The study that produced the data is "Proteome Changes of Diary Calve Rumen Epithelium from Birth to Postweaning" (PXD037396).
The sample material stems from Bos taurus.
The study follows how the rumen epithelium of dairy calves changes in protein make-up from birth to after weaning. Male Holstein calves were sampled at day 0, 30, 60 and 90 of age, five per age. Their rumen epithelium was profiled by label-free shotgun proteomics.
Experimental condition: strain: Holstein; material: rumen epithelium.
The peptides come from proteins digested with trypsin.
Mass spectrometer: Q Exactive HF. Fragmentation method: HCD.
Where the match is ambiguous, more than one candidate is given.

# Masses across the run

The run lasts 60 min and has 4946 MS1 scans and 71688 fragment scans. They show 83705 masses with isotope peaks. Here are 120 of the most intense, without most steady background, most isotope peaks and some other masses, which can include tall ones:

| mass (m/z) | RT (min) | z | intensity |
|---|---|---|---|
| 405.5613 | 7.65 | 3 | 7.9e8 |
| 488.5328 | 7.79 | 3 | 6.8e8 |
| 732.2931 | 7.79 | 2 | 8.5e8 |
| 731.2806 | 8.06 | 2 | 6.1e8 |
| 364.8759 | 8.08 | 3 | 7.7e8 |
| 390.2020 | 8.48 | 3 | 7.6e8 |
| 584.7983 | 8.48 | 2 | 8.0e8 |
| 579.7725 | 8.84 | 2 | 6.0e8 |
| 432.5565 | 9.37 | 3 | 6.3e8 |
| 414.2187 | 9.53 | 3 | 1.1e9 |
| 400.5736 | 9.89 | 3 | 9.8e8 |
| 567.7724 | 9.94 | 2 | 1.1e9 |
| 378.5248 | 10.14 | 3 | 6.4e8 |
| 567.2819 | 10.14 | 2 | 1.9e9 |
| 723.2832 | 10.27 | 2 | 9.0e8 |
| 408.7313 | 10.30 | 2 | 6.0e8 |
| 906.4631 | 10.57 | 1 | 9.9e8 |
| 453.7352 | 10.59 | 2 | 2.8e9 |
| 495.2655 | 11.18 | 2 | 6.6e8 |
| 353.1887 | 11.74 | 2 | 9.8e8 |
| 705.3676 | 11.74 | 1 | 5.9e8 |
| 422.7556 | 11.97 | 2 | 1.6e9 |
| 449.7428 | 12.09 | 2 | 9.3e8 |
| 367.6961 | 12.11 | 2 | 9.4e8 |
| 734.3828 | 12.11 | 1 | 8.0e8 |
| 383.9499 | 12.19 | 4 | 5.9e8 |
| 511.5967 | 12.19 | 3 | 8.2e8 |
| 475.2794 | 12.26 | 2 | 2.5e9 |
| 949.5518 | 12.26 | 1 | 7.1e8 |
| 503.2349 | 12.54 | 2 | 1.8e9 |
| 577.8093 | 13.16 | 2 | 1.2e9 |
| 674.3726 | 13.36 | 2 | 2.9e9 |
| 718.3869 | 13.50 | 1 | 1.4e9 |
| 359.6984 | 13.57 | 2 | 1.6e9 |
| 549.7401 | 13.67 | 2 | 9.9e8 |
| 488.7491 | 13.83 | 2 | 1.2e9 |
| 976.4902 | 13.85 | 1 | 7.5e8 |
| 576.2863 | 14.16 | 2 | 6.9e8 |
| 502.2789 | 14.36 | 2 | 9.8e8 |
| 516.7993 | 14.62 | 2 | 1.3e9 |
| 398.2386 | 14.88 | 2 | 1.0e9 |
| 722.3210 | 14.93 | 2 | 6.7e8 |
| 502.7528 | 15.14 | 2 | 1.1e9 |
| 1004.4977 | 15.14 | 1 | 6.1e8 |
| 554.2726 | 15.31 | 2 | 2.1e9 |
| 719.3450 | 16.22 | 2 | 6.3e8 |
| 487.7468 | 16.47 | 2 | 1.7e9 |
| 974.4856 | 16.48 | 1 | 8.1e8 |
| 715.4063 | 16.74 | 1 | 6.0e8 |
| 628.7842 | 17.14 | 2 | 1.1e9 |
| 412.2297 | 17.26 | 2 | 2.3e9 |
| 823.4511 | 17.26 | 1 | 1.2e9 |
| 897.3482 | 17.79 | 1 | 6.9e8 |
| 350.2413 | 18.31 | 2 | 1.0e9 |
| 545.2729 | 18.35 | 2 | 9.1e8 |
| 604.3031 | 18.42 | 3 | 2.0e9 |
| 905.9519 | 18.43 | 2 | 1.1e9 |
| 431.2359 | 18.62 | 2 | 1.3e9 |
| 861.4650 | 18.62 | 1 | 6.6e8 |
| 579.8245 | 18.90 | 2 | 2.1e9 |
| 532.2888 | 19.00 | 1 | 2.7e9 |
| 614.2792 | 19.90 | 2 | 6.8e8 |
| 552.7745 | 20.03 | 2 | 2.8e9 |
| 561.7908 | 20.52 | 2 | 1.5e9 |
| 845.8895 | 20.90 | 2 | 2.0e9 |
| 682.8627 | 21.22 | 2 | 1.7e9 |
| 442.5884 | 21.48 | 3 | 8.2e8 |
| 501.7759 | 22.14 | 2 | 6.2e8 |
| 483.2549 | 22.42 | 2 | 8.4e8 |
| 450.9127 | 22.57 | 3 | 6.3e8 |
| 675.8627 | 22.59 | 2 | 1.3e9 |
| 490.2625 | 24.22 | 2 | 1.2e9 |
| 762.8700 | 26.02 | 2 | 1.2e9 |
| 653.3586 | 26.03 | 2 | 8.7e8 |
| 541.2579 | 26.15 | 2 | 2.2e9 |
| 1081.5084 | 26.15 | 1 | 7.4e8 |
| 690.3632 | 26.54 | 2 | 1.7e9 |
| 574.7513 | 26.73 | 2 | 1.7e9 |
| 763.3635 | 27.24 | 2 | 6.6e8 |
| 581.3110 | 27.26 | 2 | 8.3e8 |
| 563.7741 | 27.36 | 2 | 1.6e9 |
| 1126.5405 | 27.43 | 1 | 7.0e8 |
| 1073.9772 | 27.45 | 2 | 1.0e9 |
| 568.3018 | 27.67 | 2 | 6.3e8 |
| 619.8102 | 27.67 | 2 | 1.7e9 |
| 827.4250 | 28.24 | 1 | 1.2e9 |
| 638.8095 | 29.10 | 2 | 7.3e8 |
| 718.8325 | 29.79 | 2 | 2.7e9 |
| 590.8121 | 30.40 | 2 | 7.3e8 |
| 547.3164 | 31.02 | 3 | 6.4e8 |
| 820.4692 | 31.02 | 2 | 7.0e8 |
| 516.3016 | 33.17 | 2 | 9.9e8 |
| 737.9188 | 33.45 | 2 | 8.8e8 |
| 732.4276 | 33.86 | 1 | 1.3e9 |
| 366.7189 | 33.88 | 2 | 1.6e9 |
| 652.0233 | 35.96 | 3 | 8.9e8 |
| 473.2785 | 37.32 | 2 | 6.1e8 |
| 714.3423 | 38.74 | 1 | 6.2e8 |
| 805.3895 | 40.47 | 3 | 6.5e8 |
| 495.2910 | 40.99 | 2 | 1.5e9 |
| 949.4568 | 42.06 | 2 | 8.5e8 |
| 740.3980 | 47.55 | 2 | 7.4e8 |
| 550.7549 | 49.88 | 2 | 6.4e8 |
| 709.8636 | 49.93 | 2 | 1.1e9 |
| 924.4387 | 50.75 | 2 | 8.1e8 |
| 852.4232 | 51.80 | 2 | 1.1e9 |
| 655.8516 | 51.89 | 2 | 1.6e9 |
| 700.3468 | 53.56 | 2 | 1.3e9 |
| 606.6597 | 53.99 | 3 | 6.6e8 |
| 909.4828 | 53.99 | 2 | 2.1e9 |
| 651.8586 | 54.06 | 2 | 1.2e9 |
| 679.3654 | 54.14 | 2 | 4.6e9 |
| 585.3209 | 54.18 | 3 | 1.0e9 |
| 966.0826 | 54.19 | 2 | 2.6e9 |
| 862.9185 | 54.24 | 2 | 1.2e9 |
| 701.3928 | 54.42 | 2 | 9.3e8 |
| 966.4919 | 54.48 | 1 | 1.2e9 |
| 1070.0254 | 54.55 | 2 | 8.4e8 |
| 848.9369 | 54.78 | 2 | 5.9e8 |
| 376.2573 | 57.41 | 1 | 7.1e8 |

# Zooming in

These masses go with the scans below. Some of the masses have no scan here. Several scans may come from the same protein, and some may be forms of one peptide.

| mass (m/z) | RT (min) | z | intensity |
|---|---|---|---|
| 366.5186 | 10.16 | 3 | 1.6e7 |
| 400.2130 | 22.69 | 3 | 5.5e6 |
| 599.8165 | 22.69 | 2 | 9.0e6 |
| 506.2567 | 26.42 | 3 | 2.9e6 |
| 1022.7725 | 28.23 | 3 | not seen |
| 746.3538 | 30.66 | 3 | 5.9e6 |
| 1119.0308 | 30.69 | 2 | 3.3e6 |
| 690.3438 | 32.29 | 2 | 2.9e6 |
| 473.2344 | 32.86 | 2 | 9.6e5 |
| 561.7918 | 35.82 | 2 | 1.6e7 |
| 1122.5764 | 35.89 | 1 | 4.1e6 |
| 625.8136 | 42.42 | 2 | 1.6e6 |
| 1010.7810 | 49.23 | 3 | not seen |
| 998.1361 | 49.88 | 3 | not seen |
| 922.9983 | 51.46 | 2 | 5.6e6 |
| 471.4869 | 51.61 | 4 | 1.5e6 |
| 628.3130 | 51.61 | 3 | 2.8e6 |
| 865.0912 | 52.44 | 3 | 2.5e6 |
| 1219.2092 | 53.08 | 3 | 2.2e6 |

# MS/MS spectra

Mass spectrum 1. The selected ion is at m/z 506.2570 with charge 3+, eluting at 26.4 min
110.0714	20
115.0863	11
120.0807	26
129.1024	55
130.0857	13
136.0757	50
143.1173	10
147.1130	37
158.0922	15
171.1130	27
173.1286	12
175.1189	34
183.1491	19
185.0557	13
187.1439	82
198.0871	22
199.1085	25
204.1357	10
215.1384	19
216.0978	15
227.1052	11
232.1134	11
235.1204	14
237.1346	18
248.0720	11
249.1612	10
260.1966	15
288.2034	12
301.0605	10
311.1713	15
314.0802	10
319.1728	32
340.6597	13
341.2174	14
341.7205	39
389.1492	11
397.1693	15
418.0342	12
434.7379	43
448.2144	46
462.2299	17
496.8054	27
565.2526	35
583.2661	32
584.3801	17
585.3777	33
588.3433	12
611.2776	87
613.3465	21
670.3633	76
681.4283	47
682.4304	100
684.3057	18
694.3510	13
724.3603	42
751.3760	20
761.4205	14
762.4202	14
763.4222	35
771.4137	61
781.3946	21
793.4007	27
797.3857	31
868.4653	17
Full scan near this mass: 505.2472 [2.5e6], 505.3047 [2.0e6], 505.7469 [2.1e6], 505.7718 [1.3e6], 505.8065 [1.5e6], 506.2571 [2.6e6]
Annotated peaks:
- 110.0714: H immonium
- 136.0757: Y immonium
- 158.0922: y1-17
- 175.1189: y1
- 216.0978: y4-17^2
- 237.1346: b2
- 319.1728: y3
- 340.6597: b6^2
- 397.1693: b3
- 448.2144: y4
- 565.2526: b5-18
- 583.2661: b5
- 611.2776: y5
- 724.3603: y6
- 793.4007: b7
Peptide call: VHC(cam)VSPLLYESGR
Estimated probability: 99%
Protein: Sushi domain containing 2 (SUSD2, F1MSE7)

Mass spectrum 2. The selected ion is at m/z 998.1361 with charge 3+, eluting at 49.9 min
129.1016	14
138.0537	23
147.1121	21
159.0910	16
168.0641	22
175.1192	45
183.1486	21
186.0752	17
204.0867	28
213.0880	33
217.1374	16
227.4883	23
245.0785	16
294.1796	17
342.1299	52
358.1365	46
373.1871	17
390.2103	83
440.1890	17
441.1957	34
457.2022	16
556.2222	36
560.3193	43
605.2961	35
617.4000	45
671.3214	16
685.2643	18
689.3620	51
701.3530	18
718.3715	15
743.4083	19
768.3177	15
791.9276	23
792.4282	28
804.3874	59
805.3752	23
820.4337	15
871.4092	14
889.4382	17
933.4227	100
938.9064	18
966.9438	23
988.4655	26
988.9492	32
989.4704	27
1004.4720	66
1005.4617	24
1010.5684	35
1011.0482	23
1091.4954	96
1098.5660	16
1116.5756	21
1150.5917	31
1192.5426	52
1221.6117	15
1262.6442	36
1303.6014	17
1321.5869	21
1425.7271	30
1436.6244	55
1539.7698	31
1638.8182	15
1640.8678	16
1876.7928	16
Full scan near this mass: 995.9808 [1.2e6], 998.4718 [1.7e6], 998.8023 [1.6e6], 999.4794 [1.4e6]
Annotated peaks:
- 175.1192: y1
- 213.0880: int PD
- 245.0785: int DE
- 342.1299: int PDE
- 373.1871: y3-17
- 390.2103: y3
- 441.1957: int PDEV
- 556.2222: int PDEVD
- 560.3193: y5
- 605.2961: b5
- 685.2643: int PDEVDE
- 689.3620: y6
- 701.3530: b6-17
- 718.3715: b6
- 804.3874: y7
- 889.4382: b8-17
- 933.4227: y8
- 938.9064: y17^2
- 1004.4720: y9
- 1091.4954: y10
- 1098.5660: b10-18
- 1116.5756: b10
- 1192.5426: y11
- 1303.6014: y12-18
- 1321.5869: y12
- 1436.6244: y13
- 1539.7698: b14-17
- 1876.7928: y17
Peptide call: VLDNYLTSPLPDEVDETSAEDEGISQR
Estimated probability: 99%
Protein: Chloride intracellular channel protein 1 (CLIC1, Q5E9B7)

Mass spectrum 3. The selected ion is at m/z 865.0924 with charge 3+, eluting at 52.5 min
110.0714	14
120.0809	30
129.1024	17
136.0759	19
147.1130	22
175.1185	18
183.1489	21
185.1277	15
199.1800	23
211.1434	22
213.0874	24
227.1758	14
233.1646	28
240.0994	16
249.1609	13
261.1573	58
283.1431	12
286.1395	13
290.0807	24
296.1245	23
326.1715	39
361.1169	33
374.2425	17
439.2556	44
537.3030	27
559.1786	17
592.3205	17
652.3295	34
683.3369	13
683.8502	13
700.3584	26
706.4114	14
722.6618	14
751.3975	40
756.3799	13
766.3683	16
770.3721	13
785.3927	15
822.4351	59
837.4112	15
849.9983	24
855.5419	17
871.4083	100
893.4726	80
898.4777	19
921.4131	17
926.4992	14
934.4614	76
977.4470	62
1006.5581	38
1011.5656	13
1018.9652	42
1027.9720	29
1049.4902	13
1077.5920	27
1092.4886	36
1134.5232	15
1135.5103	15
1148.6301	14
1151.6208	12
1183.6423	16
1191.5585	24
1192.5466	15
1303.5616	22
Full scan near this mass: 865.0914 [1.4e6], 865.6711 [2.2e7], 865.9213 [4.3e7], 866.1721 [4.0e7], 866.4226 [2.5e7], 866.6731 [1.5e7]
Annotated peaks:
- 110.0714: H immonium
- 120.0809: F immonium
- 175.1185: y1
- 233.1646: a2
- 261.1573: b2
- 326.1715: y5^2
- 766.3683: y6
- 785.3927: b7
- 837.4112: y7
- 898.4777: b8
- 934.4614: y8
- 1011.5656: b9
- 1049.4902: y9
- 1151.6208: b11-18
Peptide call: FLTHTQGLLGTFNNDPADDFTLR
Estimated probability: 90%
Protein: Sushi domain containing 2 (SUSD2, F1MSE7)

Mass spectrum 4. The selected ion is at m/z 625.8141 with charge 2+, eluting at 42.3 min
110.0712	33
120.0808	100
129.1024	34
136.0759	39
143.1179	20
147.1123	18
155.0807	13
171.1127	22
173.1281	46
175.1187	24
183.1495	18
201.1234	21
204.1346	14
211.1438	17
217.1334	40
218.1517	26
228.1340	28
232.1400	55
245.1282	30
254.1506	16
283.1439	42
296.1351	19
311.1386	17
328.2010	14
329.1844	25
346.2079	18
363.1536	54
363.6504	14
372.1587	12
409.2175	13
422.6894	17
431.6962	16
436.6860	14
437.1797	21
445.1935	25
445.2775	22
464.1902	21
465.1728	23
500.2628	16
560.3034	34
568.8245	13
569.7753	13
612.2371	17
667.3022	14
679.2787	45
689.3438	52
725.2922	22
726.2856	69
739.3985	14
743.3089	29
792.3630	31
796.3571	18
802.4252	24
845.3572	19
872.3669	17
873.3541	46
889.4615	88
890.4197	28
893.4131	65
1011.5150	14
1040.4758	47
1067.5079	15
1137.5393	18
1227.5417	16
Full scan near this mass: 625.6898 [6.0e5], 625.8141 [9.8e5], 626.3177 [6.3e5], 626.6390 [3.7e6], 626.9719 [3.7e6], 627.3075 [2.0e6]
Annotated peaks:
- 120.0808: F immonium
- 175.1187: y1
- 183.1495: a2
- 211.1438: b2
- 232.1400: y2
- 679.2787: y6
- 792.3630: y7
- 893.4131: y8
- 1040.4758: y9
- 1137.5393: y10
Peptide call: IPFTLSMNN(deam)GR
Estimated probability: 98%
Protein: Sushi domain containing 2 (SUSD2, F1MSE7)

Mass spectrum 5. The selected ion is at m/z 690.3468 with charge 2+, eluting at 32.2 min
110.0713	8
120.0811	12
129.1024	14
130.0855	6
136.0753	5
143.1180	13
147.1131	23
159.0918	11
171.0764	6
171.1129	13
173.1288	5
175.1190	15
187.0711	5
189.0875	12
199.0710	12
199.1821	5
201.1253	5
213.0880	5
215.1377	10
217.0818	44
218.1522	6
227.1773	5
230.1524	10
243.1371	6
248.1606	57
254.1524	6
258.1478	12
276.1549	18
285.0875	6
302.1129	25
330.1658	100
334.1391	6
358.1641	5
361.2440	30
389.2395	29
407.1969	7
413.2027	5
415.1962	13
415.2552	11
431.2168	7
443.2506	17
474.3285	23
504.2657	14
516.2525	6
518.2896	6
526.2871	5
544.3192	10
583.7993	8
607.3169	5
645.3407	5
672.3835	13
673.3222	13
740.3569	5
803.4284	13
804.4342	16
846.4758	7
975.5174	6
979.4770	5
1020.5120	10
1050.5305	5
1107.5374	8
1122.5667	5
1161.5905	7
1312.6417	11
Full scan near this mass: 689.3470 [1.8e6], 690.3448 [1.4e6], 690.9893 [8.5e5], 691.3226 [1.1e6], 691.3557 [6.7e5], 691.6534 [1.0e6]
Annotated peaks:
- 120.0811: F immonium
- 175.1190: y1
- 334.1391: b3
- 518.2896: y4
- 846.4758: y7
- 975.5174: y8
- 1161.5905: y10
Peptide call: FADAETVQETLR
Estimated probability: 90%
Protein: Conserved oligomeric Golgi complex subunit 1 (COG1, E1BK29)

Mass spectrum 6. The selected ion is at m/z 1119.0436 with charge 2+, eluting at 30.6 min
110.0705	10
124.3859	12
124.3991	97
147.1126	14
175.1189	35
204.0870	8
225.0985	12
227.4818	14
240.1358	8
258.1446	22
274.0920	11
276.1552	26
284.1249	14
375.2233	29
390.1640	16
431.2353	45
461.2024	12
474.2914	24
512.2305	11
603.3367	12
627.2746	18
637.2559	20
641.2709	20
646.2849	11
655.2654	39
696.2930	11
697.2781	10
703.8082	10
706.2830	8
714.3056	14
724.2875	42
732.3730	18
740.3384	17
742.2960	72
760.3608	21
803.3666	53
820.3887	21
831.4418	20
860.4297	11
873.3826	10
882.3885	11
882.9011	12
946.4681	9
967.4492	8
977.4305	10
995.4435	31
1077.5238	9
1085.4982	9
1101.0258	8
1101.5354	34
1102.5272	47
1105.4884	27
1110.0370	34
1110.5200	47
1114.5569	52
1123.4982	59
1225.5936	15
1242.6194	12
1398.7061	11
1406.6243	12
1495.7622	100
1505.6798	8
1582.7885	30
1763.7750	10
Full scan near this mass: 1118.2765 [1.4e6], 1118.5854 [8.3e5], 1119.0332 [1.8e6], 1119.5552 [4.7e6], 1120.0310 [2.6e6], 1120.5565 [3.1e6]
Annotated peaks:
- 110.0705: H immonium
- 147.1126: y1
- 225.0985: int HS
- 258.1446: y2-18
- 276.1552: y2
- 284.1249: int PAD
- 375.2233: y3
- 474.2914: y4
- 512.2305: int PADVE
- 603.3367: y5
- 627.2746: a6
- 637.2559: b6-18
- 655.2654: b6
- 703.8082: b14^2
- 714.3056: a7
- 724.2875: b7-18
- 732.3730: y6
- 742.2960: b7
- 831.4418: y7
- 860.4297: y16^2
- 873.3826: b17-18^2
- 882.3885: b17^2
- 946.4681: y8
- 967.4492: a10
- 977.4305: b10-18
- 995.4435: b10
- 1105.4884: b11-18
- 1110.0370: parent-18^2
- 1110.5200: parent-17^2
- 1114.5569: y10
- 1123.4982: b11
- 1225.5936: y11-17
- 1242.6194: y11
- 1398.7061: y13
- 1406.6243: b14
- 1495.7622: y14
- 1505.6798: b15
- 1582.7885: y15
- 1763.7750: b17
Peptide call: ETGTEHSPGVQPADVEEVVEK
Estimated probability: 90%
Protein: Mth938 domain-containing protein (AAMDC, Q32PA8)

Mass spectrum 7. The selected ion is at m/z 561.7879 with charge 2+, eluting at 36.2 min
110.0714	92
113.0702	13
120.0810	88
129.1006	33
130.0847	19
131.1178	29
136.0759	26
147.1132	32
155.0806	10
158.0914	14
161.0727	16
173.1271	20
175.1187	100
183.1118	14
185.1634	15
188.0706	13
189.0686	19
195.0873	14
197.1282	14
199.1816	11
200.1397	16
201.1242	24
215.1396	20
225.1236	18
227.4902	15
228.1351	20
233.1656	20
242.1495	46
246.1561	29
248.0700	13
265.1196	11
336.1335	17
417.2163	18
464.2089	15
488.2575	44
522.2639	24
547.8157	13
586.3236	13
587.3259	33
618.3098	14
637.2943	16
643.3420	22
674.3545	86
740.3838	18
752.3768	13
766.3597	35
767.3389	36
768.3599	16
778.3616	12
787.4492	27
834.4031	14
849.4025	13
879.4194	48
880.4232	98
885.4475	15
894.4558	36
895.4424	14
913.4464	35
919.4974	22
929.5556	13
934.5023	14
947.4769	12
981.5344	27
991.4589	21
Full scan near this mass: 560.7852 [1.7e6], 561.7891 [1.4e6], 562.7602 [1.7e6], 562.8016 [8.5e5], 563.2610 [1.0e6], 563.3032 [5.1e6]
Annotated peaks:
- 120.0810: F immonium
- 158.0914: y1-17
- 161.0727: a2
- 175.1187: y1
- 189.0686: b2
- 242.1495: int VAA
- 336.1335: b3
- 417.2163: y4
- 488.2575: y5
- 587.3259: y6
- 674.3545: y7
- 787.4492: y8
- 834.4031: b9
- 934.5023: y9
Peptide call: GMFLSVAAGNR
Estimated probability: 99%
Protein: Sushi domain containing 2 (SUSD2, F1MSE7)

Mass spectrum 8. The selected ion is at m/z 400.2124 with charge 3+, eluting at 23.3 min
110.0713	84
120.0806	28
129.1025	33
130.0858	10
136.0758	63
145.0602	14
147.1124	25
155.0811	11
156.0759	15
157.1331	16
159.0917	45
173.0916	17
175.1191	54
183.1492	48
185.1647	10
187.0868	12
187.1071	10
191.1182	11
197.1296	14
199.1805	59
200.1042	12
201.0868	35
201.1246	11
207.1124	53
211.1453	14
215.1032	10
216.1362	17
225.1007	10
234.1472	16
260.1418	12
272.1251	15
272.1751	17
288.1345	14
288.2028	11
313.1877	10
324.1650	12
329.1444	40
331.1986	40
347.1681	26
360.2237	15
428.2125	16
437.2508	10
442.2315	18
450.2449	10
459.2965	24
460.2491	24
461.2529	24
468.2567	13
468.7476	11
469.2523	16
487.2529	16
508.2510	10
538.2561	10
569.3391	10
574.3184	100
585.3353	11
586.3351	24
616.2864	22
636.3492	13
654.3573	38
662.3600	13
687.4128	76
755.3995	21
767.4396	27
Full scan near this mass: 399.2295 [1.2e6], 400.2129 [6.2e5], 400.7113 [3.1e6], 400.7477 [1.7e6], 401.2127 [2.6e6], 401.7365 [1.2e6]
Annotated peaks:
- 110.0713: H immonium
- 129.1025: y1-18
- 130.0858: y1-17
- 145.0602: b2
- 147.1124: y1
- 159.0917: W immonium
- 216.1362: y2-18
- 234.1472: y2
- 313.1877: y3-18
- 324.1650: int SVH
- 331.1986: y3
- 437.2508: int LSVH
- 450.2449: y4-18
- 468.2567: y4
- 468.7476: y8-17^2
- 636.3492: y6-18
- 654.3573: y6
- 767.4396: y7
Peptide call: SGTWLSVHPSK
Estimated probability: 99%
Protein: Sushi domain containing 2 (SUSD2, F1MSE7)

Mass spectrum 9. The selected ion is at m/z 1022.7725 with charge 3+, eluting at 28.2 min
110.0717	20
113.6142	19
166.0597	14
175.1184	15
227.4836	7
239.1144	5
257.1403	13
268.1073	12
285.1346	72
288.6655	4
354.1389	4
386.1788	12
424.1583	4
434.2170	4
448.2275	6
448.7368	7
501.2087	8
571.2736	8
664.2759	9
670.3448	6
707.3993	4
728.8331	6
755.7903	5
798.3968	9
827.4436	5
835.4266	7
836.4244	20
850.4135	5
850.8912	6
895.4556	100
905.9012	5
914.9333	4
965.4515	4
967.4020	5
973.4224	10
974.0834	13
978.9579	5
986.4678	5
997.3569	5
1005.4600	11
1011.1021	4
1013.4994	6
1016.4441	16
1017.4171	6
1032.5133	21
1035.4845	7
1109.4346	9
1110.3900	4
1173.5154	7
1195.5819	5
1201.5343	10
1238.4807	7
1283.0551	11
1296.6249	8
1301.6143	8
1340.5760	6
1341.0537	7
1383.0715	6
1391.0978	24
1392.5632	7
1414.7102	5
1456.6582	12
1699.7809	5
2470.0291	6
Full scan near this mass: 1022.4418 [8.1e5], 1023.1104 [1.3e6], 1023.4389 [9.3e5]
Annotated peaks:
- 110.0717: H immonium
- 175.1184: y1
- 239.1144: int HT
- 257.1403: a2
- 285.1346: b2
- 354.1389: int HTD
- 386.1788: b3
- 434.2170: y3
- 448.2275: y8^2
- 501.2087: b4
- 571.2736: y4
- 664.2759: b5
- 670.3448: y5
- 728.8331: y12^2
- 755.7903: b13^2
- 798.3968: y7
- 895.4556: y8
- 905.9012: y16-17^2
- 973.4224: y25^3
- 978.9579: y17^2
- 1016.4441: parent-18^3
- 1017.4171: b17^2
- 1032.5133: y9
- 1035.4845: y18^2
- 1109.4346: b9
- 1195.5819: y10
- 1201.5343: y21^2
- 1238.4807: b10
- 1283.0551: y22^2
- 1296.6249: y11
- 1340.5760: y23^2
- 1391.0978: y24^2
- 1456.6582: y12
- 1699.7809: y15
Peptide call: FHTDYGC(cam)DLEQGSVC(cam)TYHPGAVHC(cam)VR as its M+1 isotope
Estimated probability: 99%
Protein: Sushi domain containing 2 (SUSD2, F1MSE7)

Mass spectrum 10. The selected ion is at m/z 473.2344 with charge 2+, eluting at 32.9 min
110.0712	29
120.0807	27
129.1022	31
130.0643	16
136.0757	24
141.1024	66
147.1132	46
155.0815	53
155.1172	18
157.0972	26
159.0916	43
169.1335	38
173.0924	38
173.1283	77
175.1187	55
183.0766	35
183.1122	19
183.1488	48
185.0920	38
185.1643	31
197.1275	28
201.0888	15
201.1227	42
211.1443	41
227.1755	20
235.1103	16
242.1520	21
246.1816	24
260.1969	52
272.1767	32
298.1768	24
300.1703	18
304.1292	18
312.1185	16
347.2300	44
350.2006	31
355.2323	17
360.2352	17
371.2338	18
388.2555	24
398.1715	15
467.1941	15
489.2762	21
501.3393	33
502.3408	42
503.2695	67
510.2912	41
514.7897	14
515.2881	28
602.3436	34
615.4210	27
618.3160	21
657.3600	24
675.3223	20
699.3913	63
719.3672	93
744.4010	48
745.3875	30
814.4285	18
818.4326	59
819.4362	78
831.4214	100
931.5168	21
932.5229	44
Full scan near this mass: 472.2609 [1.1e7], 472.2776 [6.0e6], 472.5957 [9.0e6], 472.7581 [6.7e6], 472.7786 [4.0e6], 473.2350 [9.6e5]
Annotated peaks:
- 159.0916: W immonium
- 175.1187: y1
- 350.2006: y6^2
- 503.2695: y4
- 602.3436: y5
- 699.3913: y6
- 814.4285: y7
Peptide call: MDPVAWAR
Estimated probability: 90%
Protein: Sushi domain containing 2 (SUSD2, F1MSE7)
Probable second peptide in the scan: IWSPLVTEEGKR [z=3] - b2 300.1703, y3 360.2352, y4 489.2762, y5 618.3160, y6 719.3672, y7 818.4326, y8 931.5168

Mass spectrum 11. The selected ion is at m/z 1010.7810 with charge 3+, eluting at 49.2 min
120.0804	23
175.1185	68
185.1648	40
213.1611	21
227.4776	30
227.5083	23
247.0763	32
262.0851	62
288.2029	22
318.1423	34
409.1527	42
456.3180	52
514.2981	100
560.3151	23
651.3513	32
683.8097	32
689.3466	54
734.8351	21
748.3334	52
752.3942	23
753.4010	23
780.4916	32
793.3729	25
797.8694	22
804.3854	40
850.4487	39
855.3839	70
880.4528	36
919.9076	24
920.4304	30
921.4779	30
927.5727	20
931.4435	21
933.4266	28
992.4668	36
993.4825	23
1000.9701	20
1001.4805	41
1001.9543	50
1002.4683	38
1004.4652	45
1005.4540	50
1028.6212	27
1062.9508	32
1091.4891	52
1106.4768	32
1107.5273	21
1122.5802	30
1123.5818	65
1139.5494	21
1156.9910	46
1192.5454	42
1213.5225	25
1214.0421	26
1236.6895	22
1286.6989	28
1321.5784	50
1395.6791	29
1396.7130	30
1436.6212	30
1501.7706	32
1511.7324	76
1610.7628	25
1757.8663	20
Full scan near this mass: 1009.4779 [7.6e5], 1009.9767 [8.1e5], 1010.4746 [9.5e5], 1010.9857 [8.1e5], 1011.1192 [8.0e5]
Compared with scan 2, this peptide measures about 37.93 Da heavier. The peaks in common include that scan's y6, y7, y8, y9, y10, y11, y12 and y13.
Annotated peaks:
- 175.1185: y1
- 185.1648: a2
- 213.1611: b2
- 560.3151: y5
- 689.3466: y6
- 804.3854: y7
- 933.4266: y8
- 1004.4652: y9
- 1062.9508: y19^2
- 1091.4891: y10
- 1106.4768: y20^2
- 1156.9910: y21^2
- 1192.5454: y11
- 1213.5225: y22^2
- 1321.5784: y12
- 1436.6212: y13
Peptide call: VLDNYLTSPLPDEVDETSAEDEGISQR plus a calcium ion in place of two protons (+37.947 Da), site not determined
Estimated probability: 90%
Protein: Chloride intracellular channel protein 1 (CLIC1, Q5E9B7)

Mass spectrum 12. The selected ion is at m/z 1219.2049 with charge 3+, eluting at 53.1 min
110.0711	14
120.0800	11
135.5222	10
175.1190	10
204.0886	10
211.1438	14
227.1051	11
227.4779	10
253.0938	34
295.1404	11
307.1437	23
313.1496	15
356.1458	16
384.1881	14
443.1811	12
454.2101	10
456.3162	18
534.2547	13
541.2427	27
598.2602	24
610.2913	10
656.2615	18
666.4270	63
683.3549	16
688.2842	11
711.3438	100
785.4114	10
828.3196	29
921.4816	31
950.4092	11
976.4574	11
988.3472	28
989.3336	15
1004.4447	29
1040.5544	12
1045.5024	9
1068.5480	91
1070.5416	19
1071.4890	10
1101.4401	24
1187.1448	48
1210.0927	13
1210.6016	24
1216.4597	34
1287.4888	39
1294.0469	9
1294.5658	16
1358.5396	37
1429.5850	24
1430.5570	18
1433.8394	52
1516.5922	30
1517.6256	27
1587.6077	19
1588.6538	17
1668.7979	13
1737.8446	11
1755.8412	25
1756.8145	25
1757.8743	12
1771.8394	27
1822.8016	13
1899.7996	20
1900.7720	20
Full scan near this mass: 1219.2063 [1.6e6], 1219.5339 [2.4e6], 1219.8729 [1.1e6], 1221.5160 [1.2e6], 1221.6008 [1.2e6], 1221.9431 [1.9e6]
Annotated peaks:
- 110.0711: H immonium
- 120.0800: F immonium
- 211.1438: int LP
- 253.0938: b2
- 295.1404: int PSQ-18
- 307.1437: y2
- 313.1496: int PSQ
- 356.1458: int PEE
- 384.1881: int PSQA
- 454.2101: y3
- 541.2427: y4
- 598.2602: b5
- 656.2615: y5
- 683.3549: a6
- 711.3438: b6
- 828.3196: y7
- 921.4816: b8
- 950.4092: y18^2
- 988.3472: y8
- 1040.5544: a9
- 1068.5480: b9
- 1101.4401: y9
- 1216.4597: y10
- 1287.4888: y11
- 1294.0469: y25^2
- 1358.5396: y12
- 1429.5850: y13
- 1516.5922: y14
- 1668.7979: b15
- 1737.8446: b16-18
- 1755.8412: b16
- 1899.7996: y18
Peptide call: HDPTFLPLFPEESSASPSQASAAADLC(cam)GDDSFC(cam)K as its M+1 isotope
Estimated probability: 98%
Protein: Sushi domain containing 2 (SUSD2, F1MSE7)

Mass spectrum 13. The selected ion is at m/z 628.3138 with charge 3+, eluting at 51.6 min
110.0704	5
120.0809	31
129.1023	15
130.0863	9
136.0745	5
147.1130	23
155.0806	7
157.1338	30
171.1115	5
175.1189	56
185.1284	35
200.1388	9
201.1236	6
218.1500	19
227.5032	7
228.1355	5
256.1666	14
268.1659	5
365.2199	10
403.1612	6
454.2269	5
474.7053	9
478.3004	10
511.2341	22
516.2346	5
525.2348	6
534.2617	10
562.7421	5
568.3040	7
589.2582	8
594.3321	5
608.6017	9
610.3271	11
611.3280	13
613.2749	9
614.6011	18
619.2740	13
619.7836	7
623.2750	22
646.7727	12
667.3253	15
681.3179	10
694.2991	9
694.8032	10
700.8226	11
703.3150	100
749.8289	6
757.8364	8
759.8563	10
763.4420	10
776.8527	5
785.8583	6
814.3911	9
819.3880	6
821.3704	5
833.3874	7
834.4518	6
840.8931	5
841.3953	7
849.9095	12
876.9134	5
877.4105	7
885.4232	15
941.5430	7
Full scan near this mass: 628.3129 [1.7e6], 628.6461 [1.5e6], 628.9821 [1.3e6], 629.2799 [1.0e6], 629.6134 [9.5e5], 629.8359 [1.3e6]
Annotated peaks:
- 120.0809: F immonium
- 129.1023: y1-18
- 130.0863: y1-17
- 147.1130: y1
- 157.1338: a2
- 185.1284: b2
- 200.1388: y2-18
- 201.1236: y2-17
- 218.1500: y2
- 256.1666: b3
- 365.2199: y3
- 478.3004: y4
- 700.8226: y13^2
- 757.8364: y14^2
- 763.4420: y7
- 814.3911: y15^2
- 840.8931: y16-18^2
- 841.3953: y16-17^2
- 849.9095: y16^2
- 876.9134: y17-17^2
- 877.4105: y17-17^2 iso1
- 885.4232: y17^2
Peptide call: LAALNPESNTAGLDIFAK plus a potassium ion in place of a proton (+37.956 Da), site not determined
Estimated probability: 90%
Protein: Chloride intracellular channel protein 1 (CLIC1, Q5E9B7)

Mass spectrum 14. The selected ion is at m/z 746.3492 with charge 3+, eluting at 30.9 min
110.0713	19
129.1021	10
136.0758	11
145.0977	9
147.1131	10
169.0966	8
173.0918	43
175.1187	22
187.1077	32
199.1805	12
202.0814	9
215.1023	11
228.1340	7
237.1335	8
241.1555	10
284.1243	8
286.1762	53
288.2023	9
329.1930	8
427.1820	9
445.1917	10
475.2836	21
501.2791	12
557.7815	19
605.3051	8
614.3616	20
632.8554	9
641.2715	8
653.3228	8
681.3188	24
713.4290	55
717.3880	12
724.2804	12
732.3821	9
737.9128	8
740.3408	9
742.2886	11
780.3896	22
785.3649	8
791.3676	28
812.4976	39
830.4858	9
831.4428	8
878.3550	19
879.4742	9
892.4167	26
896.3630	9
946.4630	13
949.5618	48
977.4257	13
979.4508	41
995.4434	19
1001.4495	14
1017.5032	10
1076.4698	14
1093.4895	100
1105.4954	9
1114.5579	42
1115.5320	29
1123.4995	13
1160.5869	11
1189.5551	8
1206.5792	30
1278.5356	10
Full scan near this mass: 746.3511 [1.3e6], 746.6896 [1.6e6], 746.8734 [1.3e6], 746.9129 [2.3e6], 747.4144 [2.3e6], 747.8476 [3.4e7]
Same neutral mass as scan 6, in a different charge state and at about the same time. Shared peaks include that scan's b7, b10, b11, y1, y6, y7, y8 and y10.
Annotated peaks:
- 110.0713: H immonium
- 129.1021: y1-18
- 147.1131: y1
- 284.1243: int PAD
- 557.7815: y10^2
- 641.2715: int PADVEE
- 724.2804: b7-18
- 732.3821: y6
- 740.3408: parent-18^3
- 742.2886: b7
- 831.4428: y7
- 878.3550: b9-18
- 896.3630: b9
- 946.4630: y8
- 977.4257: b10-18
- 995.4434: b10
- 1017.5032: y9
- 1105.4954: b11-18
- 1114.5579: y10
- 1123.4995: b11
Peptide call: ETGTEHSPGVQPADVEEVVEK
Estimated probability: 90%
Protein: Mth938 domain-containing protein (AAMDC, Q32PA8)
Probable second peptide in the scan: TALINSTGEEVAMR [z=2] - b2 173.0918, y1 175.1187, b3 286.1762, y5 605.3051, y7 791.3676, y8 892.4167, y9 979.4508, y10 1093.4895, y11 1206.5792

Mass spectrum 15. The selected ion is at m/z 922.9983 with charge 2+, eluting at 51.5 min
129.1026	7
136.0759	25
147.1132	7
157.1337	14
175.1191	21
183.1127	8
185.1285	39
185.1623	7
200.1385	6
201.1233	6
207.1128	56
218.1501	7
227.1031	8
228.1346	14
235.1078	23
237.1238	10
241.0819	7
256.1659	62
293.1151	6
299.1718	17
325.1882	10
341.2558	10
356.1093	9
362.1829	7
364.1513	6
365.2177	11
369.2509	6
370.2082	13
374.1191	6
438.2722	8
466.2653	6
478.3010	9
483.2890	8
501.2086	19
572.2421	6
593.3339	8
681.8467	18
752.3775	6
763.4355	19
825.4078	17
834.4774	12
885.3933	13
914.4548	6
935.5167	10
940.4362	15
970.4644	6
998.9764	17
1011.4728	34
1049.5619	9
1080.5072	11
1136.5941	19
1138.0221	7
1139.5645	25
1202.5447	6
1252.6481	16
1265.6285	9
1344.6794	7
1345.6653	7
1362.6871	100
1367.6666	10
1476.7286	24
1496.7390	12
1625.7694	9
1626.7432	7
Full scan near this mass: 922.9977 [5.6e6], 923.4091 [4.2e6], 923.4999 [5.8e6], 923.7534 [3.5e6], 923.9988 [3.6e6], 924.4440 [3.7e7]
Compared with scan 13, the neutral mass is about 37.94 Da lighter. Recurring here: scan 13's b2, b3, y1, y2, y3, y4 and y7. Shifted by that mass, divided by the ion's charge: scan 13's y13^2 to 681.8467.
Annotated peaks:
- 129.1026: y1-18
- 147.1132: y1
- 157.1337: a2
- 185.1285: b2
- 200.1385: y2-18
- 201.1233: y2-17
- 218.1501: y2
- 227.1031: int PE
- 228.1346: int LN
- 256.1659: b3
- 299.1718: int ALN
- 325.1882: int LNP
- 341.2558: a4
- 365.2177: y3
- 369.2509: b4
- 370.2082: int AALN
- 466.2653: b5-17
- 478.3010: y4
- 483.2890: b5
- 593.3339: y5
- 681.8467: y13^2
- 763.4355: y7
- 834.4774: y8
- 935.5167: y9
- 1049.5619: y10
- 1136.5941: y11
- 1139.5645: b12
- 1252.6481: b13
- 1265.6285: y12
- 1344.6794: y13-18
- 1345.6653: y13-17
- 1362.6871: y13
- 1367.6666: b14
- 1476.7286: y14
Peptide call: LAALNPESNTAGLDIFAK
Estimated probability: 90%
Protein: Chloride intracellular channel protein 1 (CLIC1, Q5E9B7)

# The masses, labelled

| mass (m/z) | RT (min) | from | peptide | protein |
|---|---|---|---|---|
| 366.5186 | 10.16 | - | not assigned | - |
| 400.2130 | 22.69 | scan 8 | SGTWLSVHPSK | SUSD2 |
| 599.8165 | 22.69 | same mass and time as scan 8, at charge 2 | SGTWLSVHPSK | SUSD2 |
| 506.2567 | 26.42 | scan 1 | VHC(cam)VSPLLYESGR | SUSD2 |
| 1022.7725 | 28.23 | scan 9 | FHTDYGC(cam)DLEQGSVC(cam)TYHPGAVHC(cam)VR as its M+1 isotope | SUSD2 |
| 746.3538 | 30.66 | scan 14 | ETGTEHSPGVQPADVEEVVEK | AAMDC |
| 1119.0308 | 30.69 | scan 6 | ETGTEHSPGVQPADVEEVVEK | AAMDC |
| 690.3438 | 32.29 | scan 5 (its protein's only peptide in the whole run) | FADAETVQETLR | COG1 (rests on one peptide) |
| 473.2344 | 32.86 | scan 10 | MDPVAWAR | SUSD2 |
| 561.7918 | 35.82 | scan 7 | GMFLSVAAGNR | SUSD2 |
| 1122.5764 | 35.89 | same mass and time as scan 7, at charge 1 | GMFLSVAAGNR | SUSD2 |
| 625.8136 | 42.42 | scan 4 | IPFTLSMNN(deam)GR | SUSD2 |
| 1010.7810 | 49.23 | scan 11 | VLDNYLTSPLPDEVDETSAEDEGISQR with a calcium ion in place of two protons (+37.947 Da) (unlocalised) | CLIC1 |
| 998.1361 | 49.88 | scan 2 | VLDNYLTSPLPDEVDETSAEDEGISQR | CLIC1 |
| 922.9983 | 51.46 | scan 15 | LAALNPESNTAGLDIFAK | CLIC1 |
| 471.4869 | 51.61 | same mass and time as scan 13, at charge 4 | LAALNPESNTAGLDIFAK + a potassium ion in place of a proton (+37.956 Da) (site open) | CLIC1 |
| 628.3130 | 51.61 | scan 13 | LAALNPESNTAGLDIFAK, carrying a potassium ion in place of a proton (+37.956 Da) at an undetermined site | CLIC1 |
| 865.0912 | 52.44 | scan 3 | FLTHTQGLLGTFNNDPADDFTLR | SUSD2 |
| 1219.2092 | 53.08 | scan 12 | HDPTFLPLFPEESSASPSQASAAADLC(cam)GDDSFC(cam)K as its M+1 isotope | SUSD2 |

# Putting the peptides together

- Scans 1, 3, 4, 7, 8, 9, 10 and 12: 8 peptides of Sushi domain containing 2 (SUSD2, F1MSE7). These scans cover residues 138-161, 166-176, 308-315, 352-377, 573-583, 613-635 and 682-715 of its 847 residues.
- Scans 2, 11, 13 and 15: 2 peptides of Chloride intracellular channel protein 1 (CLIC1, Q5E9B7). These scans cover residues 96-113 and 139-165 of its 241 residues.